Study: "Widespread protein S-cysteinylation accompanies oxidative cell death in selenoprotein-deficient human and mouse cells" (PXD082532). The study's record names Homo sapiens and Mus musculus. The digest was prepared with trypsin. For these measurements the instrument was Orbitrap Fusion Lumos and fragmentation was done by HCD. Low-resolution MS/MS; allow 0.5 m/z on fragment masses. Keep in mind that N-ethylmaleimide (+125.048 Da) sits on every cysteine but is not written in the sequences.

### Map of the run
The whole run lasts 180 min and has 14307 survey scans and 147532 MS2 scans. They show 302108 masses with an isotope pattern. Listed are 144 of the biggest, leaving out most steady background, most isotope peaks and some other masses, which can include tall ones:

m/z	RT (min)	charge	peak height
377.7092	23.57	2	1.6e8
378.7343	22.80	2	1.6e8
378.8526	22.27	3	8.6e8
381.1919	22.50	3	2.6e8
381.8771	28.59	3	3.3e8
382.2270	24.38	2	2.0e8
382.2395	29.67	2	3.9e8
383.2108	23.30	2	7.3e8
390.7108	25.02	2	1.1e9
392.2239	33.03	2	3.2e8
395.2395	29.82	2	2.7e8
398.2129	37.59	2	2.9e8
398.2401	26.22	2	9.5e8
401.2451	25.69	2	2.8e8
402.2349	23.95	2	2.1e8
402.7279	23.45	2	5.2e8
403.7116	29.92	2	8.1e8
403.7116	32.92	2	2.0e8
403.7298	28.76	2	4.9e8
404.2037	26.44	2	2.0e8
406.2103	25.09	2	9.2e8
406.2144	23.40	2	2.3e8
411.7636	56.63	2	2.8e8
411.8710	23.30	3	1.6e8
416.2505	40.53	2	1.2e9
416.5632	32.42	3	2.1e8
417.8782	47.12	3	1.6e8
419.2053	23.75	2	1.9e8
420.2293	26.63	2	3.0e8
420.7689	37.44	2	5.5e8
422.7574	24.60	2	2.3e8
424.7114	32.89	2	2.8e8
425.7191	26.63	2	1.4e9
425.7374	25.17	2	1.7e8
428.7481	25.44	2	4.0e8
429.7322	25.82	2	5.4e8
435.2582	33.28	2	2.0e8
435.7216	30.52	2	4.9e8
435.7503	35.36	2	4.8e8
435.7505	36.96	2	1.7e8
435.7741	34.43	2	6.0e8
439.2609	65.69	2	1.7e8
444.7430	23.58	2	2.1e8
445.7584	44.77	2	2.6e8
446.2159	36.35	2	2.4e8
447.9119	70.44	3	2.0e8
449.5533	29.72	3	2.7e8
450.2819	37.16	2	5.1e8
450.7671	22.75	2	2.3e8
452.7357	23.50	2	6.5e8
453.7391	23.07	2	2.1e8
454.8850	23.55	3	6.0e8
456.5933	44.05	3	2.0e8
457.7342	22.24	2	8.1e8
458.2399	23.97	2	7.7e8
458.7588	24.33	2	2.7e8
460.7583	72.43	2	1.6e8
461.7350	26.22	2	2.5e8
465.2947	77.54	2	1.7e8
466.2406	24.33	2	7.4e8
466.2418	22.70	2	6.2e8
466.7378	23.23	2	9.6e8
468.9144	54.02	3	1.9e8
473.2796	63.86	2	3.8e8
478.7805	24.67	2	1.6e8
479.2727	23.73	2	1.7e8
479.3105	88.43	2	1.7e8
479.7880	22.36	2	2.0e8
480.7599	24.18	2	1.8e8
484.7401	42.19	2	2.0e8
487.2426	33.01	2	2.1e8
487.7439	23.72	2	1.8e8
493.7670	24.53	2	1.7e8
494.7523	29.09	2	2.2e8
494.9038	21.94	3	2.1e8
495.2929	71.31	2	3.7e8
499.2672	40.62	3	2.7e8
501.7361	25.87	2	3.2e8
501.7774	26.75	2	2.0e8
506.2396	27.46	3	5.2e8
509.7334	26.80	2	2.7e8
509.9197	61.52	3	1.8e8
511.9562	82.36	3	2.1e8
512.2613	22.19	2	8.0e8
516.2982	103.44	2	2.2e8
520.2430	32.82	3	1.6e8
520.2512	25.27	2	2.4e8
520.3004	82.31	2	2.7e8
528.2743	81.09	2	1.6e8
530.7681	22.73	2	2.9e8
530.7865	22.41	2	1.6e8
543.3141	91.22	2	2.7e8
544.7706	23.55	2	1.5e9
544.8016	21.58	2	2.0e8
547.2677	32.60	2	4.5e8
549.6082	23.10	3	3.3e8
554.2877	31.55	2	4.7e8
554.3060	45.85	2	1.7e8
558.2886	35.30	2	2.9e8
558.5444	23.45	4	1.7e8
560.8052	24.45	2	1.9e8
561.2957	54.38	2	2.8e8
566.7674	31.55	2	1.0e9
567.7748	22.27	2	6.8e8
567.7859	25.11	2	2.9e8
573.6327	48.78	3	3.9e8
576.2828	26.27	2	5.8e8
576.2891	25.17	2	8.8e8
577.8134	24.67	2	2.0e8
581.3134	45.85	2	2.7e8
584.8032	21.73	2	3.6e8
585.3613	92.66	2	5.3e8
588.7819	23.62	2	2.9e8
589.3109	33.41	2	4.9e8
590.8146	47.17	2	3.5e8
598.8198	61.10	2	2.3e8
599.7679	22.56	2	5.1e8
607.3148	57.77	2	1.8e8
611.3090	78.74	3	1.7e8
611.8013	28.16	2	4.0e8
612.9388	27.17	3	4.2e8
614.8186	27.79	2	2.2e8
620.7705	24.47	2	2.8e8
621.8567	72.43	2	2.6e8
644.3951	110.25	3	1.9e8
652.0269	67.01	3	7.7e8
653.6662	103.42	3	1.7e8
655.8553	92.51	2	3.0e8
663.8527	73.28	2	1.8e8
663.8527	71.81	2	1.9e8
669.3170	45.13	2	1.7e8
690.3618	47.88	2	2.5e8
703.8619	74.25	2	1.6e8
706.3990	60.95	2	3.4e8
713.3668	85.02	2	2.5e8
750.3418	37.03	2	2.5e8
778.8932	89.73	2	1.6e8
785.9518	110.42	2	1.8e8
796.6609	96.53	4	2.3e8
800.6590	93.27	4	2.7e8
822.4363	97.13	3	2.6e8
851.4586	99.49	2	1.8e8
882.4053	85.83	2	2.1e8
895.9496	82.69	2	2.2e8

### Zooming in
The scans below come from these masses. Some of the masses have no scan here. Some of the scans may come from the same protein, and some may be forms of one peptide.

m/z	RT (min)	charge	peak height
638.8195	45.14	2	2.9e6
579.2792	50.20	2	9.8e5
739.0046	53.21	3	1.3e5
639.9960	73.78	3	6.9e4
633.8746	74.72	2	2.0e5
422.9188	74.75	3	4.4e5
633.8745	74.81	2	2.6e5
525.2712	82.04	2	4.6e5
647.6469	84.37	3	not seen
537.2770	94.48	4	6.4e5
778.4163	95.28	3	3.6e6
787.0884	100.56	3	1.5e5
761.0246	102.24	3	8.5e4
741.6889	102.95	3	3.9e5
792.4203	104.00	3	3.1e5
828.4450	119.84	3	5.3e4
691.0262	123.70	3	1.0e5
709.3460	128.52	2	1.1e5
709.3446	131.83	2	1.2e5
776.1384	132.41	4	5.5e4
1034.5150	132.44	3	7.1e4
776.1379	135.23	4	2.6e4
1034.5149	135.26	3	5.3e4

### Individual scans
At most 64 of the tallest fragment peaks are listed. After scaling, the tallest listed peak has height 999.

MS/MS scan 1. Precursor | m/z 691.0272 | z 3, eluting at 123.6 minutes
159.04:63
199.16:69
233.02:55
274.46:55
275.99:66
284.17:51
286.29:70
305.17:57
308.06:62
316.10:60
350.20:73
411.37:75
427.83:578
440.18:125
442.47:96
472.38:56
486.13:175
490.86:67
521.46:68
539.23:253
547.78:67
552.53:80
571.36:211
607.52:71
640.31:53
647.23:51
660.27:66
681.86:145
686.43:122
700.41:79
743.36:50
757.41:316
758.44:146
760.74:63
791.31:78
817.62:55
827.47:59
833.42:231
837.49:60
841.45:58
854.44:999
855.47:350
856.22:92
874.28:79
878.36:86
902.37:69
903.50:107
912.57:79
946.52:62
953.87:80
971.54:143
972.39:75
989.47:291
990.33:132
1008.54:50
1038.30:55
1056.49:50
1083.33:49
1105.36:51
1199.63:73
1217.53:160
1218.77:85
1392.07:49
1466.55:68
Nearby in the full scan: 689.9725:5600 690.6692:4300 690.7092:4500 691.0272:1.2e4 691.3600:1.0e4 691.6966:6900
Assignments:
- y8, 854.44
- y8^2+, 427.83
- y8 iso1, 855.47
- y7, 757.41
- b8-H2O, 989.47
- b4, 539.23
- b6, 833.42
- y5, 571.36
- b10, 1217.53
- y7 iso1, 758.44
- b8-H2O iso1, 990.33
- b3, 440.18
- b5 or b12^2+, 686.43
- y4, 442.47
- y6, 700.41
- b10-H2O, 1199.63
- b7-H2O, 902.37
- y8-NH3, 837.49
Top hit: [Acetyl]-FLHVFFSSPLPGEEPIGR (more likely than not, 75%)

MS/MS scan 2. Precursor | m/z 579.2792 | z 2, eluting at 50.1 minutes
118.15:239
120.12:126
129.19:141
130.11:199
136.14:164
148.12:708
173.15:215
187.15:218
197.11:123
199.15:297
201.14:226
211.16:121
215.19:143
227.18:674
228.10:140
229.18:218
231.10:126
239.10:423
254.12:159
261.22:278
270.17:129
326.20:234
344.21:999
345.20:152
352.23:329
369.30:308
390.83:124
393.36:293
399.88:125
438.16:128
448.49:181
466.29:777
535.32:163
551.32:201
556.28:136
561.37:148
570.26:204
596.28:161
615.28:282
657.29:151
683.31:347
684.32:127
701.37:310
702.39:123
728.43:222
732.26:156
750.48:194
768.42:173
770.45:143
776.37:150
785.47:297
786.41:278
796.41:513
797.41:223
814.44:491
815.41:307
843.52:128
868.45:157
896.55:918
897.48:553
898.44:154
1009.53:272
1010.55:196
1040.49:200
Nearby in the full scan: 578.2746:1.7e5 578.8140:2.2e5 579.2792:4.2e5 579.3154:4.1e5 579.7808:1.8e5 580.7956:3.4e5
Assignments:
- y3, 344.21
- b7-H2O, 796.41
- b7, 814.44
- b6-H2O, 683.31
- b6, 701.37
- b7 iso1, 815.41
- y1, 118.15
- y3-H2O, 326.20
- b2, 201.14
- b7-H2O iso1, 797.41
- y2-H2O, 229.18
- a2, 173.15
- precursor-H2O^2+, 570.26
- b9, 1040.49
- b6-H2O iso1, 684.32
- b6 iso1, 702.39
Top hit: SLM[Oxidation]DHTIPEV (less likely, 30%); else [Acetyl]-MSSTIFSTGGK (less likely, 15%)

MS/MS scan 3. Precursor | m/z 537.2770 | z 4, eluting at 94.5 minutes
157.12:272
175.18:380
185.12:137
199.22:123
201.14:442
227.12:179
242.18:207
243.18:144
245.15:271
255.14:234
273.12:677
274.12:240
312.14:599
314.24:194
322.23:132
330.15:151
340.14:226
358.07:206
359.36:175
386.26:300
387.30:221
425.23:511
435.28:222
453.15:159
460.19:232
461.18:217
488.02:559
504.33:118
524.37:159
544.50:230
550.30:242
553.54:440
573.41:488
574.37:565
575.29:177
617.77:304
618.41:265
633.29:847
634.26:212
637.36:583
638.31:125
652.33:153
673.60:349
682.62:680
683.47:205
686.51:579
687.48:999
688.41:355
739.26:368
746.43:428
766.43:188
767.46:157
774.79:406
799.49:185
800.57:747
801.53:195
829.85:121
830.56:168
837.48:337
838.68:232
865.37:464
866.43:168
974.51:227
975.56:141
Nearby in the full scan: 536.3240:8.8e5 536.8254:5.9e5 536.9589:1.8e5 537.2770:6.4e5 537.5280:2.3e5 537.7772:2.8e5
Assignments:
- y11^2+, 682.62
- y2, 312.14
- y8^2+, 488.02
- y3, 425.23
- y13^2+, 774.79
- y1, 175.18
- y12^2+, 739.26
- y7, 837.48
- y10^2+, 617.77
- y9^2+, 544.50
- y8, 974.51
- b2-H2O, 340.14
- b2, 358.07
- y6, 766.43
- y4, 524.37
- b3-H2O, 453.15
- y5, 652.33
- a2, 330.15
- y8 iso1, 975.56
Top hit: ECLQALEFLHANQVIHR (almost certain, 99%)

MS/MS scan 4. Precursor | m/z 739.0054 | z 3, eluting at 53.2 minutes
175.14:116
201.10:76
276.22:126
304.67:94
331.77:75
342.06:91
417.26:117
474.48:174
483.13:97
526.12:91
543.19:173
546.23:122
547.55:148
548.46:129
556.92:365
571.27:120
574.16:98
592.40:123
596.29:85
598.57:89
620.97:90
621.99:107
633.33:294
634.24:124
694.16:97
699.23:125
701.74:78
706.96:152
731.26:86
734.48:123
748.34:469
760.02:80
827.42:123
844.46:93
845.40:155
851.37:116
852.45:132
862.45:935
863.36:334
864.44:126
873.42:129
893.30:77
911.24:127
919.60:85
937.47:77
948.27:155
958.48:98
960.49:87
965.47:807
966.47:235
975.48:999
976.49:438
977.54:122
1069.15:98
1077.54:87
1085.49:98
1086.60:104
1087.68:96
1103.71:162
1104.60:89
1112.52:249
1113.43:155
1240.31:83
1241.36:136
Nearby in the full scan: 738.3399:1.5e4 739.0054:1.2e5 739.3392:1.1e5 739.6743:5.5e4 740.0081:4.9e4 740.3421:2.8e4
Assignments:
- y8, 975.48
- y7, 862.45
- b9, 965.47
- y6, 748.34
- y8 iso1, 976.49
- b10^2+, 556.92
- y7 iso1, 863.36
- y5, 633.33
- b10, 1112.52
- b9 iso1, 966.47
- y9, 1103.71
- b10 iso1, 1113.43
- y7-NH3, 845.40
- y5 iso1, 634.24
- b13^2+, 734.48
- b5, 592.40
- y4, 546.23
- y3, 417.26
- b8, 851.37
- y1, 175.14
- y8-NH3, 958.48
- b9^2+, 483.13
- y7-H2O, 844.46
- b3, 342.06
- b11^2+, 620.97
- y9 iso1, 1104.60
- y13-H2O^2+, 760.02
- y18^3+, 701.74
- y16^2+, 937.47
Top hit: [Acetyl]-ANNLHSGDNFQLNDSEIER (more likely than not, 65%)

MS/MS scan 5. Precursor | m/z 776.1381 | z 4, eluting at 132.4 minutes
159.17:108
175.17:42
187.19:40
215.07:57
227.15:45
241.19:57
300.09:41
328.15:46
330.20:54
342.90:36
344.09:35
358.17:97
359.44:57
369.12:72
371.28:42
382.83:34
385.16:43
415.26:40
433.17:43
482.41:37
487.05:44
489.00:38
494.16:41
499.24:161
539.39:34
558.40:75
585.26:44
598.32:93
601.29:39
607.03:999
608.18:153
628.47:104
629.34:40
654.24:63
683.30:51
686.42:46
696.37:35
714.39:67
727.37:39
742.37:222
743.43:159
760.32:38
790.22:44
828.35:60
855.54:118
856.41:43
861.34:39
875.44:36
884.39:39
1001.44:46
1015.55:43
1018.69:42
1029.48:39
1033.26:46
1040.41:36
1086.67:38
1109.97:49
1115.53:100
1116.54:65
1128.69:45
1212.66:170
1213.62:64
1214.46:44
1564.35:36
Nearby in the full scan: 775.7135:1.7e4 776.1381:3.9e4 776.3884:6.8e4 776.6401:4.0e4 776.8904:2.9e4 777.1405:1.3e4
Assignments:
- y10^2+, 607.03
- y6, 742.37
- y10, 1212.66
- y4, 499.24
- y7, 855.54
- W immonium, 159.17
- y5, 628.47
- y9, 1115.53
- b6^2+, 358.17
- y9^2+, 558.40
- b6, 714.39
- y9 iso1, 1116.54
- y10 iso1, 1213.62
- b2, 215.07
- a6, 686.42
- b3, 328.15
- b9, 1015.55
- y7 iso1, 856.41
- y3, 385.16
- y1, 175.17
- a3, 300.09
- y5 iso1, 629.34
- a2, 187.19
- b5, 601.29
- b8, 884.39
- b10, 1086.67
- b6-H2O, 696.37
Top hit: VDIWSLGIMAIEM[Oxidation]VEGEPPYLNENPLR (highly likely, 85%); else VDIWSLGIM[Oxidation]AIEMVEGEPPYLNENPLR (less likely, 15%)

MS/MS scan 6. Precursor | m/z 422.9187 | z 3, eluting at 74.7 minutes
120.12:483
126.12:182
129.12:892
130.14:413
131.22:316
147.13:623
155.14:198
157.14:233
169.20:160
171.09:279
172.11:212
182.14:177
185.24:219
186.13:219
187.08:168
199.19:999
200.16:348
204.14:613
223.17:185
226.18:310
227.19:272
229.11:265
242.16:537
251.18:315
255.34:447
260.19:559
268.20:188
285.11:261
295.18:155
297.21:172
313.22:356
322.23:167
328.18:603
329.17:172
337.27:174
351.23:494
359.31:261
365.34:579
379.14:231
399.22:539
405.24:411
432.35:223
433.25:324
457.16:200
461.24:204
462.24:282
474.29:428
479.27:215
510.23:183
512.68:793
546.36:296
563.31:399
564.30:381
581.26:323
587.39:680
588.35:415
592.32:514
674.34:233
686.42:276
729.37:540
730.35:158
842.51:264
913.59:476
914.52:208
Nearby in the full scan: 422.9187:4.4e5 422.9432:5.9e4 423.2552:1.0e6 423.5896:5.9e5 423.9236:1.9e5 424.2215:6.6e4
Assignments:
- y1-H2O, 129.12
- y5, 587.39
- y1, 147.13
- y2, 260.19
- y2-H2O, 242.16
- y4, 474.29
- b5, 581.26
- b1, 171.09
- y6, 686.42
- b2, 285.11
- y3, 359.31
- y7^2+, 379.14
- b2-NH3, 268.20
- b4, 510.23
Top hit: [Acetyl]-KNPQAVLDVLK (highly likely, 90%)

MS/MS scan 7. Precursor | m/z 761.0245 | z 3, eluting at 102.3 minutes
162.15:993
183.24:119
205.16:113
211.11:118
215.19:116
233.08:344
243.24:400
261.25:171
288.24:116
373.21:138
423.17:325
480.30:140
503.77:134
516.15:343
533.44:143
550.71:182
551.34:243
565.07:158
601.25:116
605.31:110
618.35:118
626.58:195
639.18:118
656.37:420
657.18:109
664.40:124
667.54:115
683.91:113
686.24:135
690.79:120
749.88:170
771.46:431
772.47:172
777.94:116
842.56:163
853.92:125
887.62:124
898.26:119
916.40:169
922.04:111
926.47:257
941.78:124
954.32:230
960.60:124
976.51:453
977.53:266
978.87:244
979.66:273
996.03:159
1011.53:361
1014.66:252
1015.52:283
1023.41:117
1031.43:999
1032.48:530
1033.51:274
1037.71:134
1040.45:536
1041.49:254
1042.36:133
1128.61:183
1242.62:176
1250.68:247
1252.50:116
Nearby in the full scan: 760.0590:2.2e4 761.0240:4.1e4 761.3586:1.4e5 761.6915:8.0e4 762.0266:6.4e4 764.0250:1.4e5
Assignments:
- b8, 1031.43
- a1, 162.15
- y8, 1040.45
- b8 iso1, 1032.48
- b2-H2O, 243.24
- a2, 233.08
- b8^2+, 516.15
- y3, 423.17
- y7, 926.47
- y8 iso1, 1041.49
- y10, 1250.68
- y4, 551.34
- b9, 1128.61
- b2, 261.25
- b7, 916.40
- b9^2+, 565.07
- y5, 664.40
- y8-NH3, 1023.41
- a5, 605.31
Top hit: [Acetyl]-FADTRPWDPLNDM[Oxidation]IQFEK (more likely than not, 75%)

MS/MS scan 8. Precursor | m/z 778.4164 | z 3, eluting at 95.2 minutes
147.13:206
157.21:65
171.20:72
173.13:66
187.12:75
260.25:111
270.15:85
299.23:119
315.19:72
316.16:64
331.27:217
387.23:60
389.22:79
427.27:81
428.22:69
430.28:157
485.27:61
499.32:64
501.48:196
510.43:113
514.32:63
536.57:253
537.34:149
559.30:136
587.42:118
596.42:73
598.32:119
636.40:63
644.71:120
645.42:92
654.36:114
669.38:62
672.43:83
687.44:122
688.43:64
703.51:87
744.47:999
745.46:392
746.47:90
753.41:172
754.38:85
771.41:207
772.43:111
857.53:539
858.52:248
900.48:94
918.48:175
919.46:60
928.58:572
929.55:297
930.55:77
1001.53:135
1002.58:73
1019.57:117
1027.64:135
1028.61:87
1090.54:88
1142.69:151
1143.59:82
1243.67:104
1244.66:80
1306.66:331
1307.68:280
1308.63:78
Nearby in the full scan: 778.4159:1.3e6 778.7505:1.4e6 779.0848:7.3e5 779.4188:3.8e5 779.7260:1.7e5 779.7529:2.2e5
Assignments:
- y7, 744.47
- y9, 928.58
- y8, 857.53
- y7 iso1, 745.46
- b14, 1306.66
- y9 iso1, 929.55
- b14 iso1, 1307.68
- y8 iso1, 858.52
- y3, 331.27
- b9, 771.41
- y1, 147.13
- b10, 918.48
- b9-H2O, 753.41
- y4, 430.28
- y11, 1142.69
- y5, 559.30
- y10, 1027.64
- b11-H2O, 1001.53
- y6, 687.44
- b3, 299.23
- b13-H2O^2+, 587.42
- b11, 1019.57
- b11^2+, 510.43
- b9 iso1, 772.43
- y2, 260.25
- y12, 1243.67
- b10-H2O, 900.48
- b12, 1090.54
- b15^2+, 703.51
- y10 iso1, 1028.61
- b8, 672.43
- y11 iso1, 1143.59
- b5, 427.27
- y12 iso1, 1244.66
- b13^2+, 596.42
- b2, 171.20
- y6 iso1, 688.43
- b6, 514.32
- y6-H2O, 669.38
- b10 iso1, 919.46
Top hit: IGQGASGTVFTATDVALGQEVAIK (almost certain, 99%)

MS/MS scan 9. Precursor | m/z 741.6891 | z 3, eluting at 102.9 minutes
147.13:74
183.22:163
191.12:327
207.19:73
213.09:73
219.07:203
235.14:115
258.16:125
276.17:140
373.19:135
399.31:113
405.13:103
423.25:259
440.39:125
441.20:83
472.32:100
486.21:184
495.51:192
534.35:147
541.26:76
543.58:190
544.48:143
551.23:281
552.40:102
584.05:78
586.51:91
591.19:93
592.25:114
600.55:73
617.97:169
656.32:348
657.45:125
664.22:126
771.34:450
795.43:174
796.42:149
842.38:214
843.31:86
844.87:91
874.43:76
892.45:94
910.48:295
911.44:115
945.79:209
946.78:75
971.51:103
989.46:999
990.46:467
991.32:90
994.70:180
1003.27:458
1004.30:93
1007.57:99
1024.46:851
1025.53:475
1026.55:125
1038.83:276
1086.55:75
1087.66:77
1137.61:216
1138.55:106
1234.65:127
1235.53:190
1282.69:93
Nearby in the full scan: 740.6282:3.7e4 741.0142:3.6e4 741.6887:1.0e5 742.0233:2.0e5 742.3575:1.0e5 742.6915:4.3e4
Assignments:
- b8, 989.46
- y8, 1024.46
- y8 iso1, 1025.53
- b8 iso1, 990.46
- y16^2+, 1003.27
- b13-H2O^2+, 771.34
- a2, 191.12
- y7, 910.48
- y4, 551.23
- y17^2+ or b17^2+, 1038.83
- y3, 423.25
- y9, 1137.61
- y15^2+, 945.79
- b2, 219.07
- b8^2+, 495.51
- y6, 795.43
- y10^2+, 617.97
- y2, 276.17
- y10, 1234.65
- y2-H2O, 258.16
- y7 iso1, 911.44
- y9 iso1, 1138.55
- b8-H2O, 971.51
- y4 iso1, 552.40
- b7, 874.43
- b9, 1086.55
- y1, 147.13
- b10^2+, 600.55
Top hit: FADTRPWDPLNDMIQFEK (almost certain, 99%)

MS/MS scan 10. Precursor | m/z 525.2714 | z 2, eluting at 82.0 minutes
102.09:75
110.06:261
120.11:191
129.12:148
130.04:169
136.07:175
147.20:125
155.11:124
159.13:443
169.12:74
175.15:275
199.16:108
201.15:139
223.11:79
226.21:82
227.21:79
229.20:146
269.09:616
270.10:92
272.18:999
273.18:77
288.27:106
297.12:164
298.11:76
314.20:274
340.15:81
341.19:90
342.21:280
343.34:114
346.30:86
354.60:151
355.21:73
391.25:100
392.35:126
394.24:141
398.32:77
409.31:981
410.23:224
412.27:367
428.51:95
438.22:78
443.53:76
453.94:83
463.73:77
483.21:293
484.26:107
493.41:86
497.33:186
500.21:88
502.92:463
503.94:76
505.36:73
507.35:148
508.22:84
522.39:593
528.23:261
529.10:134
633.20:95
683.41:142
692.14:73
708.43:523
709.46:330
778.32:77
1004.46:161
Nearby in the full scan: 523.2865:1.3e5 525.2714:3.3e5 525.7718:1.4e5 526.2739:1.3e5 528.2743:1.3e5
Assignments:
- y2, 272.18
- y3, 409.31
- y4, 522.39
- y5, 708.43
- W immonium, 159.13
- b2, 342.21
- y1, 175.15
- a2, 314.20
- b3, 528.23
- H immonium, 110.06
- y3 iso1, 410.23
- a1, 201.15
- y3-H2O, 391.25
- a3, 500.21
- b6^2+, 438.22
- b5, 778.32
- y4-NH3, 505.36
Top hit: CLWIHPR (almost certain, 99%)

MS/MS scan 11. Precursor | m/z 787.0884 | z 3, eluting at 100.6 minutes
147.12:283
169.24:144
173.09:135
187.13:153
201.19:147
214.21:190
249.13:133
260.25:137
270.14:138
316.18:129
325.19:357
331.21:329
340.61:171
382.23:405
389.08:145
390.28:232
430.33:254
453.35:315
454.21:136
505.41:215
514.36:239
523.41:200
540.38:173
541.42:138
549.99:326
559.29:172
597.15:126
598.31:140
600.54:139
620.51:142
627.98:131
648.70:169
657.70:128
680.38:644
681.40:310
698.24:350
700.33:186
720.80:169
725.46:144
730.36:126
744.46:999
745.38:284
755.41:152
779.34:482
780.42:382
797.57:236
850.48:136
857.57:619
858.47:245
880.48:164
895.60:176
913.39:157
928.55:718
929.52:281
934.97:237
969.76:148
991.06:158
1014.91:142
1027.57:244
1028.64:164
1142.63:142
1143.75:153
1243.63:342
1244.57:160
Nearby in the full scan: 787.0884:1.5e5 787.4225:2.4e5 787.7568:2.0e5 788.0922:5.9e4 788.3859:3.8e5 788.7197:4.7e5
Against scan 8, the neutral mass is about 26.02 Da heavier. Recurring here: that scan's y2, y3, y4, y7, y8, y9, y11 and y12. Moved by the same mass: that scan's b3 to 325.19, b5 to 453.35, b6 to 540.38, b8 to 698.24, b9 to 797.57.
Assignments:
- y7, 744.46
- y9, 928.55
- b8-H2O, 680.38
- y8, 857.57
- b9-H2O, 779.34
- b4, 382.23
- b3, 325.19
- b8, 698.24
- y12, 1243.63
- y3, 331.21
- b12-H2O^2+, 549.99
- b5, 453.35
- b8-H2O iso1, 681.40
- y7 iso1, 745.38
- y1, 147.12
- y9 iso1, 929.52
- y4, 430.33
- y8 iso1, 858.47
- y10 or b11-H2O, 1027.57
- b9, 797.57
- b6, 540.38
- y12 iso1, 1244.57
- a2, 169.24
- y11, 1142.63
- b21^2+, 1014.91
- b13-H2O^2+, 600.54
- y2, 260.25
Top hit: [Delta:H(2)C(2)]-IGQGASGTVFTATDVALGQEVAIK (highly likely, 90%)

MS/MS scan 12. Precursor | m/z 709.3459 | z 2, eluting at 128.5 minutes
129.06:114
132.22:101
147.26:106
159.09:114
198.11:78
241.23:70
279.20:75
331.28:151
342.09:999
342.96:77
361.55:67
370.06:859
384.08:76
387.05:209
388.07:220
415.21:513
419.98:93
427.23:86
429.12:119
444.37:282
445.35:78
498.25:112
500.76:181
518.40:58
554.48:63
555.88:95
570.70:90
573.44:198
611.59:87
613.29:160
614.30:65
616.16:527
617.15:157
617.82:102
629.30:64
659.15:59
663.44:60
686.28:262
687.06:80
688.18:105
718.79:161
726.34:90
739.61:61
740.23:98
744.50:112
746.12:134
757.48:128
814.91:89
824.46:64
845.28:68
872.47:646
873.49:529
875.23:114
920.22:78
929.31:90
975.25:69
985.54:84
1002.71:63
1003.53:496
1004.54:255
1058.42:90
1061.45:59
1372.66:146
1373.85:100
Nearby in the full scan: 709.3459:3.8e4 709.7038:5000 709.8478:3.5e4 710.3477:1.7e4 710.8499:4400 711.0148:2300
Assignments:
- y8, 872.47
- b2, 415.21
- y9, 1003.53
- y4, 444.37
- y9 iso1, 1004.54
- a2, 387.05
- y5, 573.44
- y3, 331.28
- y7, 757.48
- W immonium, 159.09
- y1-H2O, 129.06
- y1, 147.26
- y4-NH3, 427.23
- y9-H2O, 985.54
- y4 iso1, 445.35
- b6, 845.28
- y7-H2O, 739.61
Top hit: CWMDALELALK (almost certain, 99%)

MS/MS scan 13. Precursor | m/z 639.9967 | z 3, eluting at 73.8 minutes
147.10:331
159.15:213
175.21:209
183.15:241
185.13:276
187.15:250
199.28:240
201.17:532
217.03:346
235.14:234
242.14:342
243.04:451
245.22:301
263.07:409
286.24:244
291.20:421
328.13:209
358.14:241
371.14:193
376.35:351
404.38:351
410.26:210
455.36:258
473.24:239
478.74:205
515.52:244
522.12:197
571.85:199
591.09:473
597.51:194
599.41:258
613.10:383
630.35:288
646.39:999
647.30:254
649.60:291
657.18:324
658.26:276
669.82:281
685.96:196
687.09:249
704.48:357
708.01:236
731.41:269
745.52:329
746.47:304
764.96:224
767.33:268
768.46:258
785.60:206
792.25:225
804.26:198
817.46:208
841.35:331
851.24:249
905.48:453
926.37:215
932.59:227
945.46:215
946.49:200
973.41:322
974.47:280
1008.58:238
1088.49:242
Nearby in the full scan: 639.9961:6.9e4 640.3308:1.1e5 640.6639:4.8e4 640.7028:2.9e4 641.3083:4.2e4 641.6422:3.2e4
Assignments:
- y6, 646.39
- y3, 291.20
- y4, 404.38
- b2, 242.14
- y1, 147.10
- y7, 745.52
- y8, 973.41
- b5, 599.41
- y6 iso1, 647.30
- y2-NH3, 187.15
- y9, 1088.49
- b9^2+, 473.24
- b9, 945.46
Top hit: LKPFLGSSDCVNQISGK (almost certain, 99%)

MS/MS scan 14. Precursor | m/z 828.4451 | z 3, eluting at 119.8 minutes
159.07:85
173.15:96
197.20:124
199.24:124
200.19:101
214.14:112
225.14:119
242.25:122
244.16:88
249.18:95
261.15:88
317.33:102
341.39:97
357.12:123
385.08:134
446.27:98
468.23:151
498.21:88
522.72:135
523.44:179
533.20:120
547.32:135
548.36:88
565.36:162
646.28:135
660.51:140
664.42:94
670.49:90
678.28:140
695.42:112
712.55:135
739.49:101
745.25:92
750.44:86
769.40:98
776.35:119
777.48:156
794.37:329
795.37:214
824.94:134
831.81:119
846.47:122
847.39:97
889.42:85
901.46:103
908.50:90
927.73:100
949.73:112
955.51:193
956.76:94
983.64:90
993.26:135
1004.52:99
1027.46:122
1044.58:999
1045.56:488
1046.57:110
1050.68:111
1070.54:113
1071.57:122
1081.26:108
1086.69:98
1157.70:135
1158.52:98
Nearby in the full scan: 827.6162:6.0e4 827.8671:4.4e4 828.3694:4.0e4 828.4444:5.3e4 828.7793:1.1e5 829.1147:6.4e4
Assignments:
- y9, 1044.58
- y9 iso1, 1045.56
- b7, 794.37
- b7 iso1, 795.37
- b4-NH3, 468.23
- y6, 660.51
- y5, 547.32
- y10, 1157.70
- y7, 846.47
- b2, 242.25
- b2-NH3, 225.14
- a2, 214.14
- b6, 695.42
- y3, 317.33
- y10 iso1, 1158.52
- y4, 446.27
- b14^2+, 769.40
- W immonium, 159.07
Top hit: QLQDPLVIM[Oxidation]TGNIPTWLTELGK (almost certain, 99%)

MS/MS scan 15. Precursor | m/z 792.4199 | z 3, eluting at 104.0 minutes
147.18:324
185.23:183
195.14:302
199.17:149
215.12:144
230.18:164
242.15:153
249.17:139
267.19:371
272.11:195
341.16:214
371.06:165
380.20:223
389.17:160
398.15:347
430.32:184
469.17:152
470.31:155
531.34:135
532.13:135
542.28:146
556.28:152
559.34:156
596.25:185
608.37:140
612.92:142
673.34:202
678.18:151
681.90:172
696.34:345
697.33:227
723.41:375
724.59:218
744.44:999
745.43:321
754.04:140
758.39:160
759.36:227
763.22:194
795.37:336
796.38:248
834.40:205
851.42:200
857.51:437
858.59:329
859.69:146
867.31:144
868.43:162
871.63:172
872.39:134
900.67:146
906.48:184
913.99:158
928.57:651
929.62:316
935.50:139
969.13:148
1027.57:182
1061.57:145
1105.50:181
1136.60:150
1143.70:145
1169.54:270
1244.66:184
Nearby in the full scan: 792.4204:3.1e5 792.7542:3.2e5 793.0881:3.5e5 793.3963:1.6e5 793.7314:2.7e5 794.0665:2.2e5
Relative to scan 8, this peptide measures about 42.01 Da heavier. The peaks in common include scan 8's y1, y4, y5, y7, y8, y9 and y10. Shifted by that mass: that scan's b3 to 341.16, b5 to 469.17, b6 to 556.28, b11 to 1061.57.
Assignments:
- y7, 744.44
- y9, 928.57
- y8, 857.51
- b4, 398.15
- b8-H2O, 696.34
- b9-H2O, 795.37
- y1, 147.18
- y7 iso1, 745.43
- y9 iso1, 929.62
- b2-H2O, 195.14
- b4-H2O, 380.20
- b3, 341.16
- b7-NH3, 596.25
- y4, 430.32
- a2, 185.23
- y10, 1027.57
- y5, 559.34
- y2-H2O, 242.15
- b5, 469.17
- b6, 556.28
- y5-NH3, 542.28
- b11, 1061.57
- b13-H2O^2+, 608.37
Top hit: [Acetyl]-IGQGASGTVFTATDVALGQEVAIK (more likely than not, 80%)

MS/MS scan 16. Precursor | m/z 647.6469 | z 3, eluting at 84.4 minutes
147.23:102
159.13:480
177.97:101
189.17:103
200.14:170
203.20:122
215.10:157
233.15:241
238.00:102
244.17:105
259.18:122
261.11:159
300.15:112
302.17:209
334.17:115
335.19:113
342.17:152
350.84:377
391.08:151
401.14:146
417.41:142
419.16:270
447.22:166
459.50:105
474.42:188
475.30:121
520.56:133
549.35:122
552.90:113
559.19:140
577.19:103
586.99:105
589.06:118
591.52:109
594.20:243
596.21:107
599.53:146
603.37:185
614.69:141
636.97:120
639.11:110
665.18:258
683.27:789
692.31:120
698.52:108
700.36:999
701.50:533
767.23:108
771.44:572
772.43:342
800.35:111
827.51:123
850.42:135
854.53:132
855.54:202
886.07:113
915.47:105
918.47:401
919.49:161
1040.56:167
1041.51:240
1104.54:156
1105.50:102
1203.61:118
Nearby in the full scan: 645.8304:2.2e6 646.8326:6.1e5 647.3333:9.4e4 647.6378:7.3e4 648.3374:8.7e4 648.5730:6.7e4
Assignments:
- y6, 700.36
- y11^2+, 683.27
- y7, 771.44
- y6 iso1, 701.50
- W immonium, 159.13
- y8, 918.47
- y6^2+, 350.84
- y7 iso1, 772.43
- b4, 419.16
- b3-H2O or y5^2+, 302.17
- y4, 474.42
- y5, 603.37
- y8 iso1, 919.49
- y9, 1104.54
- b4-H2O, 401.14
- y2-NH3, 259.18
- y9^2+, 552.90
- b2, 189.17
- b6, 577.19
- y9 iso1, 1105.50
Top hit: STMVGTPYWM[Oxidation]APEVVTR (almost certain, 99%)

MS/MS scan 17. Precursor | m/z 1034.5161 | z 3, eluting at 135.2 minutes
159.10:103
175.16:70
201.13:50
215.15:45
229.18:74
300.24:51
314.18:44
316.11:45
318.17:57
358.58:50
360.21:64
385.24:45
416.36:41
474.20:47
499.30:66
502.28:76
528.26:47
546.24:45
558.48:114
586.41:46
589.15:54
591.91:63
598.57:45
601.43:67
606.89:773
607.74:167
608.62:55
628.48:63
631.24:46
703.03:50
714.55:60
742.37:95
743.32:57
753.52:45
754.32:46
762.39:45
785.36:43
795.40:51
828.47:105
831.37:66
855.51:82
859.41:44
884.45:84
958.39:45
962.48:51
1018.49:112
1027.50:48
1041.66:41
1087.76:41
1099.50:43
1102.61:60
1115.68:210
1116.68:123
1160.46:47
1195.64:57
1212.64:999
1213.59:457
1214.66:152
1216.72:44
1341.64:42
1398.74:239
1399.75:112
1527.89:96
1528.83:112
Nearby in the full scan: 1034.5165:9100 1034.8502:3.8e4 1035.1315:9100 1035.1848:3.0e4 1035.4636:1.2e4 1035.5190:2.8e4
Same neutral mass as scan 5, in a different charge state, but 3 min later. A modification may sit on another residue here, which would move the fragments between the two sites. Shared peaks include that scan's y4, y5, y6, y7, y9, y9^2+, y10 and y10^2+.
Assignments:
- y10, 1212.64
- y10^2+, 606.89
- y10 iso1, 1213.59
- y12, 1398.74
- y9, 1115.68
- y9 iso1, 1116.68
- y9^2+, 558.48
- y12 iso1, 1399.75
- y8, 1018.49
- y13 iso1, 1528.83
- W immonium, 159.10
- y13, 1527.89
- y6, 742.37
- b8, 884.45
- y7, 855.51
- y1, 175.16
- b5, 601.43
- y4, 499.30
- y5, 628.48
- b6, 714.55
- b10, 1102.61
- y10-NH3, 1195.64
- y6 iso1, 743.32
- a3, 300.24
- b2, 215.15
- b7-H2O, 753.52
- y3, 385.24
- y11, 1341.64
Top hit: VDIWSLGIM[Oxidation]AIEMVEGEPPYLNENPLR (highly likely, 90%); else VDIWSLGIMAIEM[Oxidation]VEGEPPYLNENPLR (less likely, 10%)

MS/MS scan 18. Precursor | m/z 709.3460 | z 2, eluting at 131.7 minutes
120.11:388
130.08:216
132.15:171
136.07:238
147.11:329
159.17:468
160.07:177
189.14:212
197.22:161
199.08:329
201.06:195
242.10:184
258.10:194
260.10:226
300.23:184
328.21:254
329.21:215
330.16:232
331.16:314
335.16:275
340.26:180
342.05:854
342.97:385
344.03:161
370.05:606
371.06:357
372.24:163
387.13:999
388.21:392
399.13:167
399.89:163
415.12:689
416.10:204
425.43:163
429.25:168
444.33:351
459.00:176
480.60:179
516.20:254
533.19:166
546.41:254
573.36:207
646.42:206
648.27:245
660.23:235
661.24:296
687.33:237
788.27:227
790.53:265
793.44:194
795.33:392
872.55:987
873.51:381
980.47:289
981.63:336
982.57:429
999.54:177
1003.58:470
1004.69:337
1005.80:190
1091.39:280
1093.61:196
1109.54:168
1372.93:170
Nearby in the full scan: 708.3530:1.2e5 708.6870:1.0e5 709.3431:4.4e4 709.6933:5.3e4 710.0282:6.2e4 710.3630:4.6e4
The same precursor as scan 12, but 3 min later. Shared peaks include that scan's b2, y1, y3, y4, y5, y8 and y9.
Assignments:
- a2, 387.13
- y8, 872.55
- b2, 415.12
- y9, 1003.58
- W immonium, 159.17
- y8 iso1, 873.51
- y4, 444.33
- y9 iso1, 1004.69
- y1, 147.11
- y3, 331.16
- b4, 661.24
- y2, 260.10
- y1-NH3, 130.08
- y5, 573.36
- b2 iso1, 416.10
- a1, 201.06
- y2-H2O, 242.10
Top hit: CWMDALELALK (almost certain, 99%)

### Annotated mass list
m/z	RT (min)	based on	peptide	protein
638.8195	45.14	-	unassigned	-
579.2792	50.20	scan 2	SLM[Oxidation]DHTIPEV (only a guess)	SDCBP, if the peptide is right
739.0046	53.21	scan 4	[Acetyl]-ANNLHSGDNFQLNDSEIER (uncertain)	OSBPL8, if the peptide is right
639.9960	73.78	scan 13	LKPFLGSSDCVNQISGK	OSBPL8
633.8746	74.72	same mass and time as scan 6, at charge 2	[Acetyl]-KNPQAVLDVLK	PAK2 (or a close relative)
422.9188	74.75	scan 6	[Acetyl]-KNPQAVLDVLK	PAK2 (or a close relative)
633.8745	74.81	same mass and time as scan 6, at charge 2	[Acetyl]-KNPQAVLDVLK	PAK2 (or a close relative)
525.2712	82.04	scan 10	CLWIHPR	OSBPL8
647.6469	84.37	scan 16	STMVGTPYWM[Oxidation]APEVVTR	PAK2 (or a close relative)
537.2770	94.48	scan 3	ECLQALEFLHANQVIHR	PAK2
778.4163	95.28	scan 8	IGQGASGTVFTATDVALGQEVAIK	PAK2
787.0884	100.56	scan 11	[Delta:H(2)C(2)]-IGQGASGTVFTATDVALGQEVAIK	PAK2
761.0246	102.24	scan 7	[Acetyl]-FADTRPWDPLNDM[Oxidation]IQFEK (uncertain)	OSBPL8, if the peptide is right
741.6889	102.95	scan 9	FADTRPWDPLNDMIQFEK	OSBPL8
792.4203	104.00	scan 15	[Acetyl]-IGQGASGTVFTATDVALGQEVAIK (uncertain)	PAK2, if the peptide is right
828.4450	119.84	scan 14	QLQDPLVIM[Oxidation]TGNIPTWLTELGK	TRIP12
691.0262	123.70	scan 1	[Acetyl]-FLHVFFSSPLPGEEPIGR (uncertain)	TRIP12, if the peptide is right
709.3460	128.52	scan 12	CWMDALELALK	OSBPL8
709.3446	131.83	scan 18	CWMDALELALK	OSBPL8
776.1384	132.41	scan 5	VDIWSLGIMAIEM[Oxidation]VEGEPPYLNENPLR (site uncertain)	PAK2 (or a close relative)
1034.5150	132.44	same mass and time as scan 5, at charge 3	VDIWSLGIMAIEM[Oxidation]VEGEPPYLNENPLR (site uncertain)	PAK2 (or a close relative)
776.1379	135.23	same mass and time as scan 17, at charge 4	VDIWSLGIM[Oxidation]AIEMVEGEPPYLNENPLR (site uncertain)	PAK2 (or a close relative)
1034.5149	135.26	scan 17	VDIWSLGIM[Oxidation]AIEMVEGEPPYLNENPLR (site uncertain)	PAK2 (or a close relative)

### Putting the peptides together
- Scans 3, 5, 6, 8, 11, 16 and 17: 5 peptides of Serine/threonine-protein kinase PAK 2 (PAK2, Q13177, Homo sapiens). These scans cover residues 118-128, 255-278, 351-367, 401-417 and 424-450 of its 524 residues. 3 of the peptides could also come from a close relative. Scan 15 may belong here too.
- Scans 9, 10, 12, 13 and 18: 4 peptides of Oxysterol-binding protein-related protein 8 (OSBPL8, Q9BZF1, Homo sapiens). These scans cover residues 255-265, 494-500, 608-624 and 745-762 of its 889 residues. Scans 4 and 7 may belong here too.